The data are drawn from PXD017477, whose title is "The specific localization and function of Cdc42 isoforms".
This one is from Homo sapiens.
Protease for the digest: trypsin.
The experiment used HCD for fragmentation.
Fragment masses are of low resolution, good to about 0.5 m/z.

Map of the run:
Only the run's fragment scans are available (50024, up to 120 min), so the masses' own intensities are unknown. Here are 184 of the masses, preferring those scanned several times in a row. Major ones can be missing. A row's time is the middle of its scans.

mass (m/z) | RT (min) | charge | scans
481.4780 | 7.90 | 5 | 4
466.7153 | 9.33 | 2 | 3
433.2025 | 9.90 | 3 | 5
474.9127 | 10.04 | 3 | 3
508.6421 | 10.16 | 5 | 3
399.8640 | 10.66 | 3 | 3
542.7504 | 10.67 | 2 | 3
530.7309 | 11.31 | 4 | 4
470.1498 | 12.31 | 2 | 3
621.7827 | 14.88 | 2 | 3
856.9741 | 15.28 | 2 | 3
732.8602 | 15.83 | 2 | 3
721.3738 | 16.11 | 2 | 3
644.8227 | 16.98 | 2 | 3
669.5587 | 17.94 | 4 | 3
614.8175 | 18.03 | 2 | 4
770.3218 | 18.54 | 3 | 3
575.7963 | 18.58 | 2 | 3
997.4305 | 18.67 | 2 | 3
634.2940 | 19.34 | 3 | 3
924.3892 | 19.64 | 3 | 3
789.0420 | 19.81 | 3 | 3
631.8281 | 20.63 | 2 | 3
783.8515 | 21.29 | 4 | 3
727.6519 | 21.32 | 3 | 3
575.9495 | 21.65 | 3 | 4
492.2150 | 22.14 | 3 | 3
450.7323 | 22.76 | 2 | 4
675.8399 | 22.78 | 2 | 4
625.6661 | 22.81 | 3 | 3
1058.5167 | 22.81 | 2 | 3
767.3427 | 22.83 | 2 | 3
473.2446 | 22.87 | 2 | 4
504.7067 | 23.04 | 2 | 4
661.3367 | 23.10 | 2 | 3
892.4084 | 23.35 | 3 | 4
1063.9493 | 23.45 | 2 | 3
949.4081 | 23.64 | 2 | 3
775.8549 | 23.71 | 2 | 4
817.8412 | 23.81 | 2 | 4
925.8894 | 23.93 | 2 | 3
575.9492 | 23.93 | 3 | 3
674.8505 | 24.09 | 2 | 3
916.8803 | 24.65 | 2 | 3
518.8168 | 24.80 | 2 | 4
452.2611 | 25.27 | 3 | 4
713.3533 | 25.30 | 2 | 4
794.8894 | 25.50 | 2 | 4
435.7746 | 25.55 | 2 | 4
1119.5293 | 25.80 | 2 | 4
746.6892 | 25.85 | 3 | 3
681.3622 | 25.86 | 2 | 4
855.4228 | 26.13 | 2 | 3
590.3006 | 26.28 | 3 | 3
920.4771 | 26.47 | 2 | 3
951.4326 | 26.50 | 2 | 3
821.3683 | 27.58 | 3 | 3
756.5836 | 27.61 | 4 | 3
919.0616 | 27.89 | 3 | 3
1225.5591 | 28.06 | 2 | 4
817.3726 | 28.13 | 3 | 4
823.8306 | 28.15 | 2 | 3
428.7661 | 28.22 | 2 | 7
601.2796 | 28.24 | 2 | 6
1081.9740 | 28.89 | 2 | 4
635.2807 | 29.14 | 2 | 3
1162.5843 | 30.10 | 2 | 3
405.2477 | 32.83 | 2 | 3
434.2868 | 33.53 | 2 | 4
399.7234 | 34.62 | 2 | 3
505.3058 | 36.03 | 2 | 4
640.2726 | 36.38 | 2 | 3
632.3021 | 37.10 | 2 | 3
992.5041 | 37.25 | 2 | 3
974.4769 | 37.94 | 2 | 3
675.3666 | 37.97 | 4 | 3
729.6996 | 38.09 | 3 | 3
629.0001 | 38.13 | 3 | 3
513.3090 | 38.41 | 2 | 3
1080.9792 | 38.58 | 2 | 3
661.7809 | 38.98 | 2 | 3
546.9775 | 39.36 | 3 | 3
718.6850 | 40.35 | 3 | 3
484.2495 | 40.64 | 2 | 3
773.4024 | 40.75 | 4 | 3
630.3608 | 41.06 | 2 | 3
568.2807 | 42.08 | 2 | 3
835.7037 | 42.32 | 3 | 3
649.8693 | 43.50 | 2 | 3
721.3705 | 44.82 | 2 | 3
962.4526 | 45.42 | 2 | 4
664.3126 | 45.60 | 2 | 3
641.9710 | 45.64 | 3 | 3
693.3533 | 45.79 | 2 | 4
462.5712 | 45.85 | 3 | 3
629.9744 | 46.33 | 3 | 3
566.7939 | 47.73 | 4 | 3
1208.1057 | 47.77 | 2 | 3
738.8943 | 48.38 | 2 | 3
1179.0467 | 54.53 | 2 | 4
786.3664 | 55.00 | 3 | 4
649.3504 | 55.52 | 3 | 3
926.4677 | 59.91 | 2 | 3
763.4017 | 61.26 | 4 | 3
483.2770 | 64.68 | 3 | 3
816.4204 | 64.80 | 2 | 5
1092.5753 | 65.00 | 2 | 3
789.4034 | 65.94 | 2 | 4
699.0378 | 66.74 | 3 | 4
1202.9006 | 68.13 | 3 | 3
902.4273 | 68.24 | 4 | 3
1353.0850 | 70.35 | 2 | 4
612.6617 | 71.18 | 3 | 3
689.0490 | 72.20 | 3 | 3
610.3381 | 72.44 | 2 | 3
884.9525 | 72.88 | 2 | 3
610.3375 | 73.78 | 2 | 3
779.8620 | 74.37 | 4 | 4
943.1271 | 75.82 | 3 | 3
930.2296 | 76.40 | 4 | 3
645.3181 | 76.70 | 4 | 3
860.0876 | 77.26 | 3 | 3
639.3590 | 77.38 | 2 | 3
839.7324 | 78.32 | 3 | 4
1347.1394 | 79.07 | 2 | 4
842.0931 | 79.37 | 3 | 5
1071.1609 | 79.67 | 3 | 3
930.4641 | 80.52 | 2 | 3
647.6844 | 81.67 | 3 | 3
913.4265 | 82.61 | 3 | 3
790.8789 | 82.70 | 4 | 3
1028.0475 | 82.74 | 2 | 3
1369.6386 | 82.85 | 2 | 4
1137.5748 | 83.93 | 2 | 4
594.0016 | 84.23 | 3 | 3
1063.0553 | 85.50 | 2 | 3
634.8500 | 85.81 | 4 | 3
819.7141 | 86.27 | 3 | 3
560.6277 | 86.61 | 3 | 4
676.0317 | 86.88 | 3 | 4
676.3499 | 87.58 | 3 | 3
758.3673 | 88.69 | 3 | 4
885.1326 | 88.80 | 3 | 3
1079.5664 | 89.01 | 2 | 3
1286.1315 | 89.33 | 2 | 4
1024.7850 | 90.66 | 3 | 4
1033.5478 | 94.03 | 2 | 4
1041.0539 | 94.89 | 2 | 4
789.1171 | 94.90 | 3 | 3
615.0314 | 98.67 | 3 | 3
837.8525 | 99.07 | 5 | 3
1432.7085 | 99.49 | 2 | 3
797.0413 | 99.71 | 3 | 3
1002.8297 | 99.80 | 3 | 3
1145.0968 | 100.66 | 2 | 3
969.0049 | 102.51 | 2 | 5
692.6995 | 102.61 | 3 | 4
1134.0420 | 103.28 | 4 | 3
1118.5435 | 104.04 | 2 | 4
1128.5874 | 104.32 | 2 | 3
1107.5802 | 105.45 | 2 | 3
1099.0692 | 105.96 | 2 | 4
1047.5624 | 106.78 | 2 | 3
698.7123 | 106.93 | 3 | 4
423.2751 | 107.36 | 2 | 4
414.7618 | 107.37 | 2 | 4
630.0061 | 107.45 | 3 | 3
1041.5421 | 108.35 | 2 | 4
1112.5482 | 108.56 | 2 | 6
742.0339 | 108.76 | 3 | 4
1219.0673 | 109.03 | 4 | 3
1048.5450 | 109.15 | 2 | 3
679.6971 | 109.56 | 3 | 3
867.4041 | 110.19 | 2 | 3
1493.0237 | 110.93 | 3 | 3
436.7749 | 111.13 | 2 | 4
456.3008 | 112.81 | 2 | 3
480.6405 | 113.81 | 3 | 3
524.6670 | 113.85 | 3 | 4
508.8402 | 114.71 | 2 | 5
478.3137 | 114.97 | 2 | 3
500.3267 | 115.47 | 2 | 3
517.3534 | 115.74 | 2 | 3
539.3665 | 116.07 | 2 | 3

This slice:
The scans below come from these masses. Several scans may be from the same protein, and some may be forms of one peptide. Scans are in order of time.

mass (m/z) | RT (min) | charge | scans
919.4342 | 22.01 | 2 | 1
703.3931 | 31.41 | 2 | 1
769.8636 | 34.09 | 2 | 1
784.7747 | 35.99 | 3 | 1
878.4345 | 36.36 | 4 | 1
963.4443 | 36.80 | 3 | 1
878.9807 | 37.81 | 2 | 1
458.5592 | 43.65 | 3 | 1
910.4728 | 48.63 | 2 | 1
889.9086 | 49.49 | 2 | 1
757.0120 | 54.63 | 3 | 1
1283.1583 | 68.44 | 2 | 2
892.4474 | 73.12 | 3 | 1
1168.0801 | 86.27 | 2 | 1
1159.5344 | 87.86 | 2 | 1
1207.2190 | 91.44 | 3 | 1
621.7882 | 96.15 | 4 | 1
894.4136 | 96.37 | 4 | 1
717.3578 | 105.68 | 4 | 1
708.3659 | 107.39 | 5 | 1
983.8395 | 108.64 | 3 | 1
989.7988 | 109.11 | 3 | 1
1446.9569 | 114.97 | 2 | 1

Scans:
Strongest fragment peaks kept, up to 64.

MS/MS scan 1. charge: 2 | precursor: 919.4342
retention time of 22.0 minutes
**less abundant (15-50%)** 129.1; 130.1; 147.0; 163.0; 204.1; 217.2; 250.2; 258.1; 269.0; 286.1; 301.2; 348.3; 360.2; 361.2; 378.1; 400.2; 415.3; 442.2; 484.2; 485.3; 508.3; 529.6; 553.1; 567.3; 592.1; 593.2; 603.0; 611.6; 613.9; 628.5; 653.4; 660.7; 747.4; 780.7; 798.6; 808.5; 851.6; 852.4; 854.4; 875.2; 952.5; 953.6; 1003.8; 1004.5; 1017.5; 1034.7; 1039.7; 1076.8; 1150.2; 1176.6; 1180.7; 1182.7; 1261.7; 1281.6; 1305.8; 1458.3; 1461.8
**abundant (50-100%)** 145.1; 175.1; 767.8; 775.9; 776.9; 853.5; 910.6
Proposed sequence: EGSASTEVLRTEAEQCK, 90%
Source protein: U5 small nuclear ribonucleoprotein 200 kDa helicase (SNRNP200, O75643)
Explained peaks: y1-H2O (129.1); y1 (147.0); y2 (250.2); y3-H2O (360.2); y3-NH3 (361.2); y3 (378.1); y11++ (653.4); y13++ (747.4); y7 (808.5); parent-H2O++ (910.6); y10 (1176.6); y11 (1305.8)

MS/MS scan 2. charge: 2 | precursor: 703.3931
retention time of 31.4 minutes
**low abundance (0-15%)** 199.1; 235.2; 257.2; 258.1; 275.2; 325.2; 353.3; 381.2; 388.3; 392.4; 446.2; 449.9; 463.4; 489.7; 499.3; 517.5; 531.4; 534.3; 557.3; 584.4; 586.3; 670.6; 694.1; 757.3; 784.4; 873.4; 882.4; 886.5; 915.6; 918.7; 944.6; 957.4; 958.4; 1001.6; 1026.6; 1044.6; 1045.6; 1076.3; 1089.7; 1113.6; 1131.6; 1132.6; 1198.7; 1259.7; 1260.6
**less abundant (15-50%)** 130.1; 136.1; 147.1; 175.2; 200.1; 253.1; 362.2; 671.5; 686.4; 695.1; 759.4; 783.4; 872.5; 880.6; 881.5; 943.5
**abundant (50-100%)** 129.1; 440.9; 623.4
Proposed sequence: RNVELFIATSQK, 99%
Source protein: Condensin-2 complex subunit H2 (NCAPH2, Q6IBW4)
Explained peaks: a1 (129.1); y1 (147.1); b2-H2O (253.1); y2-H2O (257.2); y2-NH3 (258.1); y2 (275.2); b3-NH3 (353.3); y3 (362.2); y4-NH3 (446.2); b4 (499.3); y5 (534.3); a5 (584.4); b6 (759.4); b7 (872.5); b7 M+1 (873.4); b8 (943.5); b8 M+1 (944.6); b9-H2O (1026.6); b9 (1044.6); b9 M+1 (1045.6); b10-H2O (1113.6); b10 (1131.6); b10 M+1 (1132.6); b11 (1259.7); b11 M+1 (1260.6)

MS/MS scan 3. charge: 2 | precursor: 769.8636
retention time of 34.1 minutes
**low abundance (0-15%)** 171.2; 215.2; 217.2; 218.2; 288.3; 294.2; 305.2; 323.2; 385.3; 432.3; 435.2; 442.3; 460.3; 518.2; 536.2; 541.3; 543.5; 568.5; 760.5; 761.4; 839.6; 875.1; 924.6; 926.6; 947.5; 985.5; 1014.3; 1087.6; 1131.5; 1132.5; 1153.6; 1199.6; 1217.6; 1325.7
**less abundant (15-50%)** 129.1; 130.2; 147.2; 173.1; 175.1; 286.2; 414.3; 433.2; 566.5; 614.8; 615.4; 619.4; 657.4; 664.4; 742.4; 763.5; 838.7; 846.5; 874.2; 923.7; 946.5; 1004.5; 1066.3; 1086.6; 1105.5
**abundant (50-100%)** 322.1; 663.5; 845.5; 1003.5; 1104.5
Proposed sequence: SCMLTGTPESVQSAK, 90%
Source protein: Far upstream element-binding protein 1 (FUBP1, Q96AE4)
Explained peaks: y1-H2O (129.1); y1 (147.2); b2-H2O (173.1); y2 (218.2); a3 (294.2); y3 (305.2); b3 (322.1); y4 (433.2); b4 (435.2); b5-H2O (518.2); b5 (536.2); y6 (619.4); y8 (845.5); y8 M+1 (846.5); y9 (946.5); y9 M+1 (947.5); y10-H2O (985.5); y10 (1003.5); y10 M+1 (1004.5); y11-H2O (1086.6); y11-H2O M+1 (1087.6); y11 (1104.5); y11 M+1 (1105.5); y12-H2O (1199.6); y12 (1217.6)

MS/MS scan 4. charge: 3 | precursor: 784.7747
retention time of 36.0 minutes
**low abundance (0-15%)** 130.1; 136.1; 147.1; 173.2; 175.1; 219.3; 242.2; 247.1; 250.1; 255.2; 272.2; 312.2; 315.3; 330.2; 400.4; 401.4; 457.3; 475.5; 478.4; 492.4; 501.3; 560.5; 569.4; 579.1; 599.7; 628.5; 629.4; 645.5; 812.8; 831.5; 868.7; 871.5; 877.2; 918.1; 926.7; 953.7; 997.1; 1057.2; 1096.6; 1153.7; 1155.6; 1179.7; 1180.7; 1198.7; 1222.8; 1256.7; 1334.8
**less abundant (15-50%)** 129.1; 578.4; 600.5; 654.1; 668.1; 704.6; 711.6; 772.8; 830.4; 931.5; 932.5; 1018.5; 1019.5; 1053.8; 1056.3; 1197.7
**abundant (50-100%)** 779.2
Proposed sequence: FVIKRPELLTHSTTEVTQPR, 99%
Source protein: General transcription factor II-I (GTF2I, P78347)
Explained peaks: y1 (175.1); b2 (247.1); y2-NH3 (255.2); y2 (272.2); b8++ (492.4); y4 (501.3); y10-H2O++ (569.4); y10++ (578.4); b10++ (599.7); b11++ (668.1); b12++ (711.6); parent-H2O+++ (779.2); y7 (830.4); y7 M+1 (831.5); b15++ (877.2); b16++ (926.7); y8 (931.5); y8 M+1 (932.5); y17++ (997.1); y9 (1018.5); y9 M+1 (1019.5); y18++ (1053.8); b9 (1096.6); y10 (1155.6); b10-H2O (1179.7); b10 (1197.7); b10 M+1 (1198.7); y11 (1256.7); b11 (1334.8)

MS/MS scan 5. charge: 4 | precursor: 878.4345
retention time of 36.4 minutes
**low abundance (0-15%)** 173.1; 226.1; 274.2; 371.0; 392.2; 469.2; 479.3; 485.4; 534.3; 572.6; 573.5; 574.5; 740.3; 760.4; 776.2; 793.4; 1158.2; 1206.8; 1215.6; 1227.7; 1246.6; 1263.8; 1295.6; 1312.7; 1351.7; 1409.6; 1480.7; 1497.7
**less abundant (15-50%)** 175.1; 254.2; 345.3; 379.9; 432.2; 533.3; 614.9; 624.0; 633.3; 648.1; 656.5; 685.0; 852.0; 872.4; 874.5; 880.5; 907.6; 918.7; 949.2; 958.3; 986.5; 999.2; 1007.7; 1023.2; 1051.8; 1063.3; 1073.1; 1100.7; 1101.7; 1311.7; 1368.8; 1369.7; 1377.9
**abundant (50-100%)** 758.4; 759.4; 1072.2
Proposed sequence: unassigned

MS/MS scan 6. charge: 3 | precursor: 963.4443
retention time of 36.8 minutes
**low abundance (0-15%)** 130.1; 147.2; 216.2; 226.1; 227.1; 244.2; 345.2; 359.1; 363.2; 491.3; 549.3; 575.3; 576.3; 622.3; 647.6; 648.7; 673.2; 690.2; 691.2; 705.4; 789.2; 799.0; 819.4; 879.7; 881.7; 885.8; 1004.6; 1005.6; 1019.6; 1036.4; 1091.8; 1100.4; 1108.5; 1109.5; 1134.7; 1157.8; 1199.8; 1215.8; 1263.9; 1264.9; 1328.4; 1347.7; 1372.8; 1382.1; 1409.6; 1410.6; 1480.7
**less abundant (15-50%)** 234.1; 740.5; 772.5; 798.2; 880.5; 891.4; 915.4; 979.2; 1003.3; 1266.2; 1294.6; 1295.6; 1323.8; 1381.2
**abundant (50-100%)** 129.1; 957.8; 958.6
Proposed sequence: no reliable match

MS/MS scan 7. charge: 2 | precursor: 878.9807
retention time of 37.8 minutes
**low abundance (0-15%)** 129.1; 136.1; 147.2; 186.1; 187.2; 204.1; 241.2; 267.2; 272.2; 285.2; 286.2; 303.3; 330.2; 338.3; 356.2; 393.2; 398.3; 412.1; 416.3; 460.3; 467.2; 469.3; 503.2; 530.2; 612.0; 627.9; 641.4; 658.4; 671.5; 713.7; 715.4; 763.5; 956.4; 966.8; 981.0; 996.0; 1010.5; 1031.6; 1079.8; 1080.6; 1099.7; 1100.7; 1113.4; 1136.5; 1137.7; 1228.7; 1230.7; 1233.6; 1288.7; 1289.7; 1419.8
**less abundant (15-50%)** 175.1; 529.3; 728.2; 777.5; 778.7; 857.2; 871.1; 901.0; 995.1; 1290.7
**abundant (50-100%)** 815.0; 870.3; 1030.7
Proposed sequence: TRRDEPTGEVLSLVGK, 99%
Source protein: U5 small nuclear ribonucleoprotein 200 kDa helicase (SNRNP200, O75643)
Explained peaks: y1-H2O (129.1); y1 (147.2); y2-H2O (186.1); y2 (204.1); b2-NH3 (241.2); y3-H2O (285.2); y3 (303.3); y4-H2O (398.3); y4 (416.3); y5 (503.2); b4 (529.3); b4 M+1 (530.2); b11++ (627.9); b5-NH3 (641.4); b5 (658.4); b12++ (671.5); y7 (715.4); b13++ (728.2); b14++ (777.5); parent-H2O++ (870.3); y11 (1099.7); y11 M+1 (1100.7); y12 (1228.7)

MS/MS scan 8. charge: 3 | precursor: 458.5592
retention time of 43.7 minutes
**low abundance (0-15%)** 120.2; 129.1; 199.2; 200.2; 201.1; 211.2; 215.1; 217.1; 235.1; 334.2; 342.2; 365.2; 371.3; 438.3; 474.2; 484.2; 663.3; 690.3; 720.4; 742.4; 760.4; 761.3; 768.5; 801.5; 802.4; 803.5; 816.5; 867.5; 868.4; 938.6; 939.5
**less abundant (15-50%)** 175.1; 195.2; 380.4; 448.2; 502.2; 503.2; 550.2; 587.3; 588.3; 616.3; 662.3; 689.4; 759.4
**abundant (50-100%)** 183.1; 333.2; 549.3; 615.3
Proposed sequence: HGFCGIPITDTGR, 90%
Source protein: Inosine-5'-monophosphate dehydrogenase 2 (IMPDH2, P12268)
Explained peaks: immonium F (120.2); y1 (175.1); b2 (195.2); y2-NH3 (215.1); y3 (333.2); b3 (342.2); y7-H2O++ (371.3); y7++ (380.4); y4 (448.2); a5 (474.2); b5-H2O (484.2); b5 (502.2); b5 M+1 (503.2); y5 (549.3); y5 M+1 (550.2); b6 (615.3); b6 M+1 (616.3); y6 (662.3); y6 M+1 (663.3); y7-NH3 (742.4); y7 (759.4); y7 M+1 (760.4)

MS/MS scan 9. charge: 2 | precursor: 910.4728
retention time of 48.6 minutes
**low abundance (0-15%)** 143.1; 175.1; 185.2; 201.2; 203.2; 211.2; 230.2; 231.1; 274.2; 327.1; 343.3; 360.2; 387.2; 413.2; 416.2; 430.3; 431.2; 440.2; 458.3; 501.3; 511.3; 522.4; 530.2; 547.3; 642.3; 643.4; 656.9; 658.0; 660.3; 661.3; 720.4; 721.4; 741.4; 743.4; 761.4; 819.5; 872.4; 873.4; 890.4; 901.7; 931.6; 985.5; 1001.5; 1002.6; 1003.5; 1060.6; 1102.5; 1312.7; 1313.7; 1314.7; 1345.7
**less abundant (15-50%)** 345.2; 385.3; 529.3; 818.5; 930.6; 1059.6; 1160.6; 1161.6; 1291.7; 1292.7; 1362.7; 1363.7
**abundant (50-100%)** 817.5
Proposed sequence: AASDIAMTELPPTHPIR, 99%
Source protein: 14-3-3 protein epsilon (YWHAE, P62258)
Explained peaks: b2 (143.1); y1 (175.1); b3 (230.2); b4-H2O (327.1); b4 (345.2); y3 (385.3); a5 (430.3); b5-H2O (440.2); b5 (458.3); a6 (501.3); b6-H2O (511.3); y4 (522.4); b6 (529.3); b6 M+1 (530.2); b7-H2O (642.3); b7 (660.3); b7 M+1 (661.3); y6 (720.4); y6 M+1 (721.4); b8-H2O (743.4); b8 (761.4); y7 (817.5); y7 M+1 (818.5); b9-H2O (872.4); b9-H2O M+1 (873.4); b9 (890.4); parent-H2O++ (901.7); y8 (930.6); y8 M+1 (931.6); b10-H2O (985.5); b10 (1003.5); y9 (1059.6); y9 M+1 (1060.6); y10 (1160.6); y10 M+1 (1161.6); y11 (1291.7); y11 M+1 (1292.7); y12-NH3 (1345.7); y12 (1362.7); y12 M+1 (1363.7)

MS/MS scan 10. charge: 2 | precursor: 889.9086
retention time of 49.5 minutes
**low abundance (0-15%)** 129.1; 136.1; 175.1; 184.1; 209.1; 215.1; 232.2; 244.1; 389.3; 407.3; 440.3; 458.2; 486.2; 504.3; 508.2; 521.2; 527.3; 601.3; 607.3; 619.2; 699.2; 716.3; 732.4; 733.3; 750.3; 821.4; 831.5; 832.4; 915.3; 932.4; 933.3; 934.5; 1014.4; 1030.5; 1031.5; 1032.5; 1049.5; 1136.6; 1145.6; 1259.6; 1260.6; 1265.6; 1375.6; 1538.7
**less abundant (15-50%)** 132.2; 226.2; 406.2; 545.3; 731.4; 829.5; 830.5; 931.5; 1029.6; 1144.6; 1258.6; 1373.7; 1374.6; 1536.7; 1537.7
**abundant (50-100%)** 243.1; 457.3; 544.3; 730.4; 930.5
Proposed sequence: NQYDNDVTVWSPQGR, 99%
Source protein: Proteasome subunit alpha type-1 (PSMA1, P25786)
Explained peaks: immonium Y (136.1); y1 (175.1); b2-NH3 (226.2); y2 (232.2); b2 (243.1); b3-NH3 (389.3); b3 (406.2); b3 M+1 (407.3); y4-NH3 (440.3); y4 (457.3); y4 M+1 (458.2); b4-NH3 (504.3); b4 (521.2); y5-NH3 (527.3); y5 (544.3); y5 M+1 (545.3); a5 (607.3); y6 (730.4); y6 M+1 (731.4); b6-NH3 (733.3); b6 (750.3); a7 (821.4); y7 (829.5); y7 M+1 (830.5); b7-NH3 (832.4); y8 (930.5); y8 M+1 (931.5); y9 (1029.6); y9 M+1 (1030.5); b9 (1049.5); y10 (1144.6); y10 M+1 (1145.6); y11 (1258.6); y11 M+1 (1259.6); y12 (1373.7); y12 M+1 (1374.6); y13 (1536.7); y13 M+1 (1537.7)

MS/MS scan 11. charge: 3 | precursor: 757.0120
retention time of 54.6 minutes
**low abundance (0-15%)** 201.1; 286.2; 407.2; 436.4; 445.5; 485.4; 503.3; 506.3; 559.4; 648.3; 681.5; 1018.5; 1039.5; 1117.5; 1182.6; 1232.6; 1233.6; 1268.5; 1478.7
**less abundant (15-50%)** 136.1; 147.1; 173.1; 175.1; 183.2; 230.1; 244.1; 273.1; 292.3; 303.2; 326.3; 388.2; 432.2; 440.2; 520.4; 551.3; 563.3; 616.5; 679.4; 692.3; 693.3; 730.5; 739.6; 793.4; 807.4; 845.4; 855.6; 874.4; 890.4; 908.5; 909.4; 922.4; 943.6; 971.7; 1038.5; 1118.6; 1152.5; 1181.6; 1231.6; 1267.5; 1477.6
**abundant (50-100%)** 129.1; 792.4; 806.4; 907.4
Proposed sequence: SGQDYKIPIDNMTNEMEQR, 99%
Source protein: Integrator complex subunit 7 (INTS7, Q9NVH2)
Explained peaks: immonium Y (136.1); y1 (175.1); b3 (273.1); y2-NH3 (286.2); y2 (303.2); b4 (388.2); y3 (432.2); b8++ (445.5); b5 (551.3); b10++ (559.4); y4 (563.3); b11++ (616.5); b6 (679.4); y5 (692.3); y12-H2O++ (730.5); y12++ (739.6); b7 (792.4); b7 M+1 (793.4); y6 (806.4); y6 M+1 (807.4); y7-NH3 (890.4); y7 (907.4); y7 M+1 (908.5); y8 (1038.5); y8 M+1 (1039.5); b10 (1117.5); y9 (1152.5); b11 (1231.6); b11 M+1 (1232.6); y10 (1267.5); y10 M+1 (1268.5); y12 (1477.6); y12 M+1 (1478.7)

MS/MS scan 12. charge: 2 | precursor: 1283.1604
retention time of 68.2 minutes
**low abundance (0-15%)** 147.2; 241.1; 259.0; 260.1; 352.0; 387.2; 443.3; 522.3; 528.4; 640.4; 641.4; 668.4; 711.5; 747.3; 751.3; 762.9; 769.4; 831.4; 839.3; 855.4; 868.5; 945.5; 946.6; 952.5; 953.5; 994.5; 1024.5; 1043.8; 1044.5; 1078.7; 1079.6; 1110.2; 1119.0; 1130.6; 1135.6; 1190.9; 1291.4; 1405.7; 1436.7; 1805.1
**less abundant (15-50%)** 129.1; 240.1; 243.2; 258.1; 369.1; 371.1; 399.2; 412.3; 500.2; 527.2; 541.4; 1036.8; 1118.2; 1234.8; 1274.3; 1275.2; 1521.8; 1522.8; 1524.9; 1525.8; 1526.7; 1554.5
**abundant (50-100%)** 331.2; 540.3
Proposed sequence: ELISNASDALDKIRYESLTDPSK, 90%
Source protein: Heat shock protein HSP 90-beta (HSP90AB1, P08238) (or a close relative)
Explained peaks: y1-H2O (129.1); y1 (147.2); b2 (243.2); y3 (331.2); b4 (443.3); b5-NH3 (540.3); b5-NH3 M+1 (541.4); y7 (747.3); y15++ (868.5); b20++ (1118.2); parent-H2O++ (1274.3); y12 (1436.7)

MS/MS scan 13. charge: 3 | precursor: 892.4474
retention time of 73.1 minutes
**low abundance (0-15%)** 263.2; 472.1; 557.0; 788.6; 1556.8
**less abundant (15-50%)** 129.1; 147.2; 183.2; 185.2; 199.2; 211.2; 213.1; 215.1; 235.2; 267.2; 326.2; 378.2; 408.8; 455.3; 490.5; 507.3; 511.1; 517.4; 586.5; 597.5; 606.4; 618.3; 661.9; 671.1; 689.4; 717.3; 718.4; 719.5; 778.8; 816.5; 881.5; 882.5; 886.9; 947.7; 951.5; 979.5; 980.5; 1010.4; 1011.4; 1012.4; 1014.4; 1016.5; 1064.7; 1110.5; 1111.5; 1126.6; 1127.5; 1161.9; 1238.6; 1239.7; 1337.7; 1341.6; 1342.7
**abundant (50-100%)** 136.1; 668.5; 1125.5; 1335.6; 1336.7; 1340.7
Proposed sequence: KRGFEVVYMTEPIDEYCVQQLK, 90%
Source protein: Heat shock protein HSP 90-beta (HSP90AB1, P08238)
Explained peaks: y1-H2O (129.1); immonium Y (136.1); y1 (147.2); b2-H2O (267.2); b7++ (408.8); b8++ (490.5); b10++ (606.4); b5 (618.3); b11-H2O++ (661.9); y11++ (668.5); b11++ (671.1); a6 (689.4); b6 (717.3); y6 (718.4); b7 (816.5); y7 (881.5); y7 M+1 (882.5); b8 or b16++ (979.5); y8 (1010.4); y8 M+1 (1011.4); b9 (1110.5); b9 M+1 (1111.5); y9 (1125.5); y9 M+1 (1126.6); y10 (1238.6); y10 M+1 (1239.7); y11 (1335.6); y11 M+1 (1336.7); b11 (1340.7); b11 M+1 (1341.6)

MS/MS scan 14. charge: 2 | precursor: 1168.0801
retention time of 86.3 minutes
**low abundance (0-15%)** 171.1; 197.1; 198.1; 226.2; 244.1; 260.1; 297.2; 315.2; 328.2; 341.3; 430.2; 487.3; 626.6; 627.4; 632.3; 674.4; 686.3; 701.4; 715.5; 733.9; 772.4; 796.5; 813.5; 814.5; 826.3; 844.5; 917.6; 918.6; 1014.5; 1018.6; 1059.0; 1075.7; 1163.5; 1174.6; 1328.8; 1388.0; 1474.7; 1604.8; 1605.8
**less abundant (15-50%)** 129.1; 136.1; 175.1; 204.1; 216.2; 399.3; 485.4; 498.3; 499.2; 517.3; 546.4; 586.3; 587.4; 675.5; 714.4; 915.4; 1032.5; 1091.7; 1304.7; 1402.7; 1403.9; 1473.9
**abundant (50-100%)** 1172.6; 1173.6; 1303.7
Proposed sequence: STSDGSPVMAVMPGTTDTIQVLK, 99%
Source protein: Endoribonuclease Dicer (DICER1, Q9UPY3)
Explained peaks: y1-H2O (129.1); b2-H2O (171.1); y2 (260.1); y3-H2O (341.3); b5-H2O (430.2); y4 (487.3); b6-H2O (517.3); b7 (632.3); y6 (701.4); b9-H2O (844.5); b10-H2O (915.4); y8 (917.6); b11-H2O (1014.5); y9 (1018.6); b11 (1032.5); y10 (1075.7); b12 (1163.5); y11 (1172.6); y11 M+1 (1173.6); y12 (1303.7); y12 M+1 (1304.7); y13 (1402.7); y13 M+1 (1403.9); y14 (1473.9); y14 M+1 (1474.7); y15 (1604.8); y15 M+1 (1605.8)

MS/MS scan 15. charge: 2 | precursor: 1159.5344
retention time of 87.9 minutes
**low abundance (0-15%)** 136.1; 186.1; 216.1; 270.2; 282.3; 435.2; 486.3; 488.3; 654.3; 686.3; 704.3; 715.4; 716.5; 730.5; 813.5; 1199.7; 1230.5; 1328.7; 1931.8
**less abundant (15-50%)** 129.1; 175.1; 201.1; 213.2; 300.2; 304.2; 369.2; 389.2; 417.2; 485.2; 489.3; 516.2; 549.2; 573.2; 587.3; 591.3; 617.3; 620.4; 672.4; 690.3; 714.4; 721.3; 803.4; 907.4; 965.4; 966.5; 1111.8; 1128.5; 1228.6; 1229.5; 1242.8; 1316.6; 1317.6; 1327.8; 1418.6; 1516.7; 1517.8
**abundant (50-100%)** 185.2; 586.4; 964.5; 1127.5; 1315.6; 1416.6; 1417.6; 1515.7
Proposed sequence: LVSSPCCIVTSTYGWTANMER, 90%
Source protein: Heat shock protein HSP 90-beta (HSP90AB1, P08238)
Explained peaks: immonium Y (136.1); y1 (175.1); a2 (185.2); b2 (213.2); b3-H2O (282.3); b3 (300.2); y2 (304.2); b4-H2O (369.2); y3-H2O (417.2); y3 (435.2); y4 (549.2); b6 (587.3); y5 (620.4); b7-H2O (672.4); b7 (690.3); y6-NH3 (704.3); y6 (721.3); b8 (803.4); y7 (907.4); y8 (964.5); y8 M+1 (965.4); y9 (1127.5); y9 M+1 (1128.5); y10 (1228.6); y10 M+1 (1229.5); y11 (1315.6); y11 M+1 (1316.6); y12 (1416.6); y12 M+1 (1417.6); y13 (1515.7); y13 M+1 (1516.7); y17 (1931.8)

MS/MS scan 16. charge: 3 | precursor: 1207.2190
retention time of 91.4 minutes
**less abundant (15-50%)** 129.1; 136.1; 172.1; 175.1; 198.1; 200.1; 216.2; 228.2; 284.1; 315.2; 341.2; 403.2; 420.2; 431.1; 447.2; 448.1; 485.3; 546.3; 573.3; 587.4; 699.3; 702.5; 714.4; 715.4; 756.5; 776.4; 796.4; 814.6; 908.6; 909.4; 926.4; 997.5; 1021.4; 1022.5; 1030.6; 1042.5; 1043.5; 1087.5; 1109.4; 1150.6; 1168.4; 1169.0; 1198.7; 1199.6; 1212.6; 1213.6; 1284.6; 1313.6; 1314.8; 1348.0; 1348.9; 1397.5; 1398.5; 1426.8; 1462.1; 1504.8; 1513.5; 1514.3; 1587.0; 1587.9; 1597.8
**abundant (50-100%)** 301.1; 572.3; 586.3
Proposed sequence: GNEFFCEVDEDYIQDKFNLTGLNEQVPHYR, 90%
Source protein: Casein kinase II subunit beta (CSNK2B, P67870)
Explained peaks: immonium Y (136.1); b2 (172.1); y1 (175.1); b3-NH3 (284.1); b3 (301.1); a4 (420.2); b4-NH3 (431.1); b4 (448.1); y4 (572.3); y4 M+1 (573.3); y15++ (908.6); b8 (926.4); y8 (1042.5); y8 M+1 (1043.5); y19++ (1168.4); y10 (1212.6); y11 (1313.6); y22++ (1348.0); y23++ (1397.5); y12 (1426.8); y24++ (1462.1); y25++ (1513.5); y26++ (1587.0)

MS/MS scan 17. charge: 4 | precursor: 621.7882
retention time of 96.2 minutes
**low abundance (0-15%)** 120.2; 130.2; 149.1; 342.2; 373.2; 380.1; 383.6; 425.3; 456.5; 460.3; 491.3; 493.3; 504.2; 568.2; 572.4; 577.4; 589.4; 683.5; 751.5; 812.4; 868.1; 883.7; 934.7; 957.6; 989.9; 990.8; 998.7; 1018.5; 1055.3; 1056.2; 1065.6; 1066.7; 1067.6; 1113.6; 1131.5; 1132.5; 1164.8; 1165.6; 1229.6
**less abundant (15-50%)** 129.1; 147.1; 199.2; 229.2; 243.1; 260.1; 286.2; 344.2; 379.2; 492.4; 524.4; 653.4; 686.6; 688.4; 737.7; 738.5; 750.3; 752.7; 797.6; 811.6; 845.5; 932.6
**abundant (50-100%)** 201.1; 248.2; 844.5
Proposed sequence: DIDFLKEEEHDCFLEEIMTK, 90%
Source protein: Inosine-5'-monophosphate dehydrogenase 2 (IMPDH2, P12268)
Explained peaks: immonium F (120.2); y1-H2O (129.1); y1 (147.1); a2 (201.1); b2 (229.2); y2 (248.2); b3 (344.2); y3 (379.2); y3 M+1 (380.1); b4 (491.3); y4 or b12+++ (492.4); y11++ (683.5); b11++ (686.6); b12++ (737.7); y6 (750.3); y6 M+1 (751.5); b13++ (811.6); b7-NH3 (844.5); b7-NH3 M+1 (845.5); b14++ or y14-H2O++ (868.1); b15++ (932.6); y9 (1113.6)

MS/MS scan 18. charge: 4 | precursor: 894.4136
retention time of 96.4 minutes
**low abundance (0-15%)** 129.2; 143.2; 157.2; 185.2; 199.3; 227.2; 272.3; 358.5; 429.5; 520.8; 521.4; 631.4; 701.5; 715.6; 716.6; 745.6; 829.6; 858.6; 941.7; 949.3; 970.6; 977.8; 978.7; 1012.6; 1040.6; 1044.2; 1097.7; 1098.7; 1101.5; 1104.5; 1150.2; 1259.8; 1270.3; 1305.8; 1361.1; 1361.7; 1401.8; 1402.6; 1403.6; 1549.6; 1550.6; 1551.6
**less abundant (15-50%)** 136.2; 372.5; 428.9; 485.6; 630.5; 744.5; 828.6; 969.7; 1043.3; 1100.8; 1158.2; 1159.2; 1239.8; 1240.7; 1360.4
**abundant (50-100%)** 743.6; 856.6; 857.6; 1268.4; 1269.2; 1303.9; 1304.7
Proposed sequence: RPYGVGLLIAGYDD[-18.0106]M[+15.9949]GPHIFQTCPSANYFDCR, 15% / RPYGVGLLIAGYD[-18.0106]DM[+15.9949]GPHIFQTCPSANYFDCR, 10% / RPYGVGLLIAGYDDM[+15.9949]GPHIFQTCPSANYFD[-18.0106]CR, 5%
Localization is not certain.
Source protein: Proteasome subunit alpha type-1 (PSMA1, P25786), if the peptide is right
Explained peaks (first sequence): a1 (129.2); immonium Y (136.2); y1-H2O (157.2); b7++ (372.5); b8++ (428.9); b9++ (485.6); b10++ (520.8); b6 (630.5); b6 M+1 (631.4); a7 (715.6); b7 (743.6); b7 M+1 (744.5); a8 (828.6); b8 (856.6); b8 M+1 (857.6); b9 (969.7); b9 M+1 (970.6); b10 (1040.6); y18-H2O++ (1043.3); b11 (1097.7); b11 M+1 (1098.7); y19++ (1100.8); b21++ (1150.2); y20++ (1158.2); y21++ (1239.8); y22++ (1268.4); y23++ (1303.9); y24++ (1360.4)

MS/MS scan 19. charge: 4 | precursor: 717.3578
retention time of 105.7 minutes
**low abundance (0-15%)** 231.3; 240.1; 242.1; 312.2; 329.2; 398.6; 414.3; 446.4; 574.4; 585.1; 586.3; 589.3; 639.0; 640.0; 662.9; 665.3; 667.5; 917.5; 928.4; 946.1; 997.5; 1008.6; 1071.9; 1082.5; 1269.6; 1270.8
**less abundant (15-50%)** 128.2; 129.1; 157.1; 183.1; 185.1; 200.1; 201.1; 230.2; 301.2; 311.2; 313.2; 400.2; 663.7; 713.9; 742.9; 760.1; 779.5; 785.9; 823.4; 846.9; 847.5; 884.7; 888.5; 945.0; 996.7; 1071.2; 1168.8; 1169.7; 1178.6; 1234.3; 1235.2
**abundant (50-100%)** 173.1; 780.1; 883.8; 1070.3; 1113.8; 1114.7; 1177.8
Proposed sequence: VTQAIQSFCLEKIEEMLENAERER, 90%
Source protein: Double-strand break repair protein MRE11 (MRE11, P49959)
Explained peaks: y1-H2O (157.1); a2 (173.1); b2-H2O (183.1); b2 (201.1); a3 (301.2); b3-H2O (311.2); b3 (329.2); b4 (400.2); y9++ (574.4); y4 (589.3); y10++ (639.0); y17+++ (713.9); y18+++ (742.9); y12++ (760.1); y20+++ (823.4); y21+++ (846.9); y14++ (888.5); y15++ (945.0); y16++ (996.7); y17++ (1070.3); y18++ (1113.8); y19++ (1177.8); y20++ (1234.3); y21++ (1269.6)

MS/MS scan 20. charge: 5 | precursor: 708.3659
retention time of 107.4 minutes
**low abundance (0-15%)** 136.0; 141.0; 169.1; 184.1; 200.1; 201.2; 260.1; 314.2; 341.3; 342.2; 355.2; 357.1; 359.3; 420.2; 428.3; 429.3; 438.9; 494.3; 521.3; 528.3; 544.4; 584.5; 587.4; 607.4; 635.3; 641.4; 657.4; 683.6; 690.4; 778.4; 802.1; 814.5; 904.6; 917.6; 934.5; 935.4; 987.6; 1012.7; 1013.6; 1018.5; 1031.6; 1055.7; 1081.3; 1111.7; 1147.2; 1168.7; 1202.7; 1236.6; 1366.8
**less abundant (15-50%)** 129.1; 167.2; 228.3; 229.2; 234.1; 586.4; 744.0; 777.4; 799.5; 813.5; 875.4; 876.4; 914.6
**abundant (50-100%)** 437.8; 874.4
Proposed sequence: unassigned

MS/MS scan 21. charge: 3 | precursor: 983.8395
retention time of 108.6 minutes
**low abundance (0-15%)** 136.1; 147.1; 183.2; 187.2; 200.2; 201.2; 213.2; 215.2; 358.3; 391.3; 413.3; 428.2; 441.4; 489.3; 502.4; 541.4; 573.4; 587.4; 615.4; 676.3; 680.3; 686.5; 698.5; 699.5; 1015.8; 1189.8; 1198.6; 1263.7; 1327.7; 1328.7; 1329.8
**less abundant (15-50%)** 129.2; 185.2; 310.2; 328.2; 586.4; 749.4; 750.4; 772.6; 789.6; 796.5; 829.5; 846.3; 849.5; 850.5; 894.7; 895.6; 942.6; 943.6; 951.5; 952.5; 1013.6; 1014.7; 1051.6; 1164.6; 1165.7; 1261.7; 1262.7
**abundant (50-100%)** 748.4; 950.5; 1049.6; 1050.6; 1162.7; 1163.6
Proposed sequence: LTLLKEM[+15.9949]LAGCGAGT[-18.0106]CQVIVTTPMEMLK, 25% / LTLLKE[-18.0106]M[+15.9949]LAGCGAGTCQVIVTTPMEMLK, 10%
Localization is not certain.
Source protein: Mitochondrial glutamate carrier 1 (SLC25A22, Q9H936), if the peptide is right
Explained peaks (first sequence): y1-H2O (129.2); y1 (147.1); a2 (187.2); b2 (215.2); b3-H2O (310.2); b3 (328.2); y3 (391.3); a4 (413.3); b4 (441.4); y4-H2O (502.4); a5 (541.4); b6 (698.5); y6 (748.4); y6 M+1 (749.4); y7 (849.5); y7 M+1 (850.5); b18++ (894.7); y8 (950.5); y8 M+1 (951.5); y9 (1049.6); y9 M+1 (1050.6); y10 (1162.7); y10 M+1 (1163.6); y11 (1261.7); y11 M+1 (1262.7)

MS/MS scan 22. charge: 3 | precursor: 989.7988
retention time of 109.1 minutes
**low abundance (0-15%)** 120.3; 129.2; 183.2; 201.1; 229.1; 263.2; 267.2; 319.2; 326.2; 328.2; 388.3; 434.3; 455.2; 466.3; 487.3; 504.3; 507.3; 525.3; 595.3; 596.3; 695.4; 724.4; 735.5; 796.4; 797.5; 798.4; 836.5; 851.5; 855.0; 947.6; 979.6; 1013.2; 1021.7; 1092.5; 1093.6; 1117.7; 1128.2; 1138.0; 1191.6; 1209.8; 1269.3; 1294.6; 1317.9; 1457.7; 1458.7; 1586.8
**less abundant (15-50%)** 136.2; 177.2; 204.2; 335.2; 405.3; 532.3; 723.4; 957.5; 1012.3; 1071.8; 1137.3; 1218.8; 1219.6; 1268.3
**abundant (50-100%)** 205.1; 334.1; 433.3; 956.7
Proposed sequence: GFEVVYMTEPIDEYCVQQLKEFDGK, 90%
Source protein: Heat shock protein HSP 90-beta (HSP90AB1, P08238) (or a close relative)
Explained peaks: immonium F (120.3); y1-H2O (129.2); immonium Y (136.2); a2 (177.2); y2 (204.2); b2 (205.1); y3 (319.2); b3 (334.1); a4 (405.3); b4 (433.3); b4 M+1 (434.3); y4 (466.3); a5 (504.3); b5 (532.3); y5 (595.3); b6 (695.4); y6 (723.4); y6 M+1 (724.4); y7 (836.5); y14++ (851.5); y16-H2O++ or y8-NH3 (947.6); y16++ (956.7); y18++ (1071.8); y9 (1092.5); y9 M+1 (1093.6); y19-H2O++ (1128.2); y19++ (1137.3); y10 (1191.6); y20-H2O++ (1209.8); y20++ (1218.8); y21++ (1268.3); y11 (1294.6); y22++ (1317.9); y12 (1457.7); y12 M+1 (1458.7); y13 (1586.8)

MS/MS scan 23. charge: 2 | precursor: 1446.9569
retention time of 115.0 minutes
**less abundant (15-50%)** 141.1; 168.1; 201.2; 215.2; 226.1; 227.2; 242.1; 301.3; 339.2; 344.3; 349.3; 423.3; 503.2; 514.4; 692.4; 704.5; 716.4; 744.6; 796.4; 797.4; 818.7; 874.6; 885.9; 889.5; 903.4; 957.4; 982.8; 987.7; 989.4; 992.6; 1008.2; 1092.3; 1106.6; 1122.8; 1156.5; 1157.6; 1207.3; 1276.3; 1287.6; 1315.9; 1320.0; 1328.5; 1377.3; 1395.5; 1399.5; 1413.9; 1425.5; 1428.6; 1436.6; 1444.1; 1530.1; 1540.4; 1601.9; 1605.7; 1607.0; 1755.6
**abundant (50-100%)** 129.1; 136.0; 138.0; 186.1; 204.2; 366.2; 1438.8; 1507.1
Proposed sequence: no reliable match

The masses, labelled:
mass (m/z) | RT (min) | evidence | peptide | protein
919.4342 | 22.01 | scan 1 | EGSASTEVLRTEAEQCK | SNRNP200
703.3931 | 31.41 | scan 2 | RNVELFIATSQK | NCAPH2
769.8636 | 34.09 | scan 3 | SCMLTGTPESVQSAK | FUBP1
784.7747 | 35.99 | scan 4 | FVIKRPELLTHSTTEVTQPR | GTF2I
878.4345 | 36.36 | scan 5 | unassigned | -
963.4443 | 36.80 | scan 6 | unassigned | -
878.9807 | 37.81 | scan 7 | TRRDEPTGEVLSLVGK | SNRNP200
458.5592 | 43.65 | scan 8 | HGFCGIPITDTGR | IMPDH2
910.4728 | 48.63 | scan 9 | AASDIAMTELPPTHPIR | YWHAE
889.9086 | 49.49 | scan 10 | NQYDNDVTVWSPQGR | PSMA1
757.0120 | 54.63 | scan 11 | SGQDYKIPIDNMTNEMEQR | INTS7
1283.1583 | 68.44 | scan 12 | ELISNASDALDKIRYESLTDPSK | HSP90AB1 (or a close relative)
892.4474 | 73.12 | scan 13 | KRGFEVVYMTEPIDEYCVQQLK | HSP90AB1
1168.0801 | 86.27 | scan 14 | STSDGSPVMAVMPGTTDTIQVLK | DICER1
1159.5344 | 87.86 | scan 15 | LVSSPCCIVTSTYGWTANMER | HSP90AB1
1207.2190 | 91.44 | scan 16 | GNEFFCEVDEDYIQDKFNLTGLNEQVPHYR | CSNK2B
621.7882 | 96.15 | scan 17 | DIDFLKEEEHDCFLEEIMTK | IMPDH2
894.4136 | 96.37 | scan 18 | RPYGVGLLIAGYDD[-18.0106]M[+15.9949]GPHIFQTCPSANYFDCR (only a guess) | PSMA1, if the peptide is right
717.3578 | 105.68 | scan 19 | VTQAIQSFCLEKIEEMLENAERER | MRE11
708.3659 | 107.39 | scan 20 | unassigned | -
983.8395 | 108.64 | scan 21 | LTLLKEM[+15.9949]LAGCGAGT[-18.0106]CQVIVTTPMEMLK (only a guess) | SLC25A22, if the peptide is right
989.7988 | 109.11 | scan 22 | GFEVVYMTEPIDEYCVQQLKEFDGK | HSP90AB1 (or a close relative)
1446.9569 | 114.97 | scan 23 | unassigned | -

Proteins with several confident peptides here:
- Scans 1 and 7: 2 peptides of U5 small nuclear ribonucleoprotein 200 kDa helicase (SNRNP200, O75643). These scans cover residues 31-46 and 754-770 of its 2136 residues.
- Scans 8 and 17: 2 peptides of Inosine-5'-monophosphate dehydrogenase 2 (IMPDH2, P12268). These scans cover residues 137-149 and 162-181 of its 514 residues.
- Scans 12, 13, 15 and 22: 4 peptides of Heat shock protein HSP 90-beta (HSP90AB1, P08238). These scans cover residues 42-64, 505-531 and 584-604 of its 724 residues. 2 of the peptides could also come from a close relative.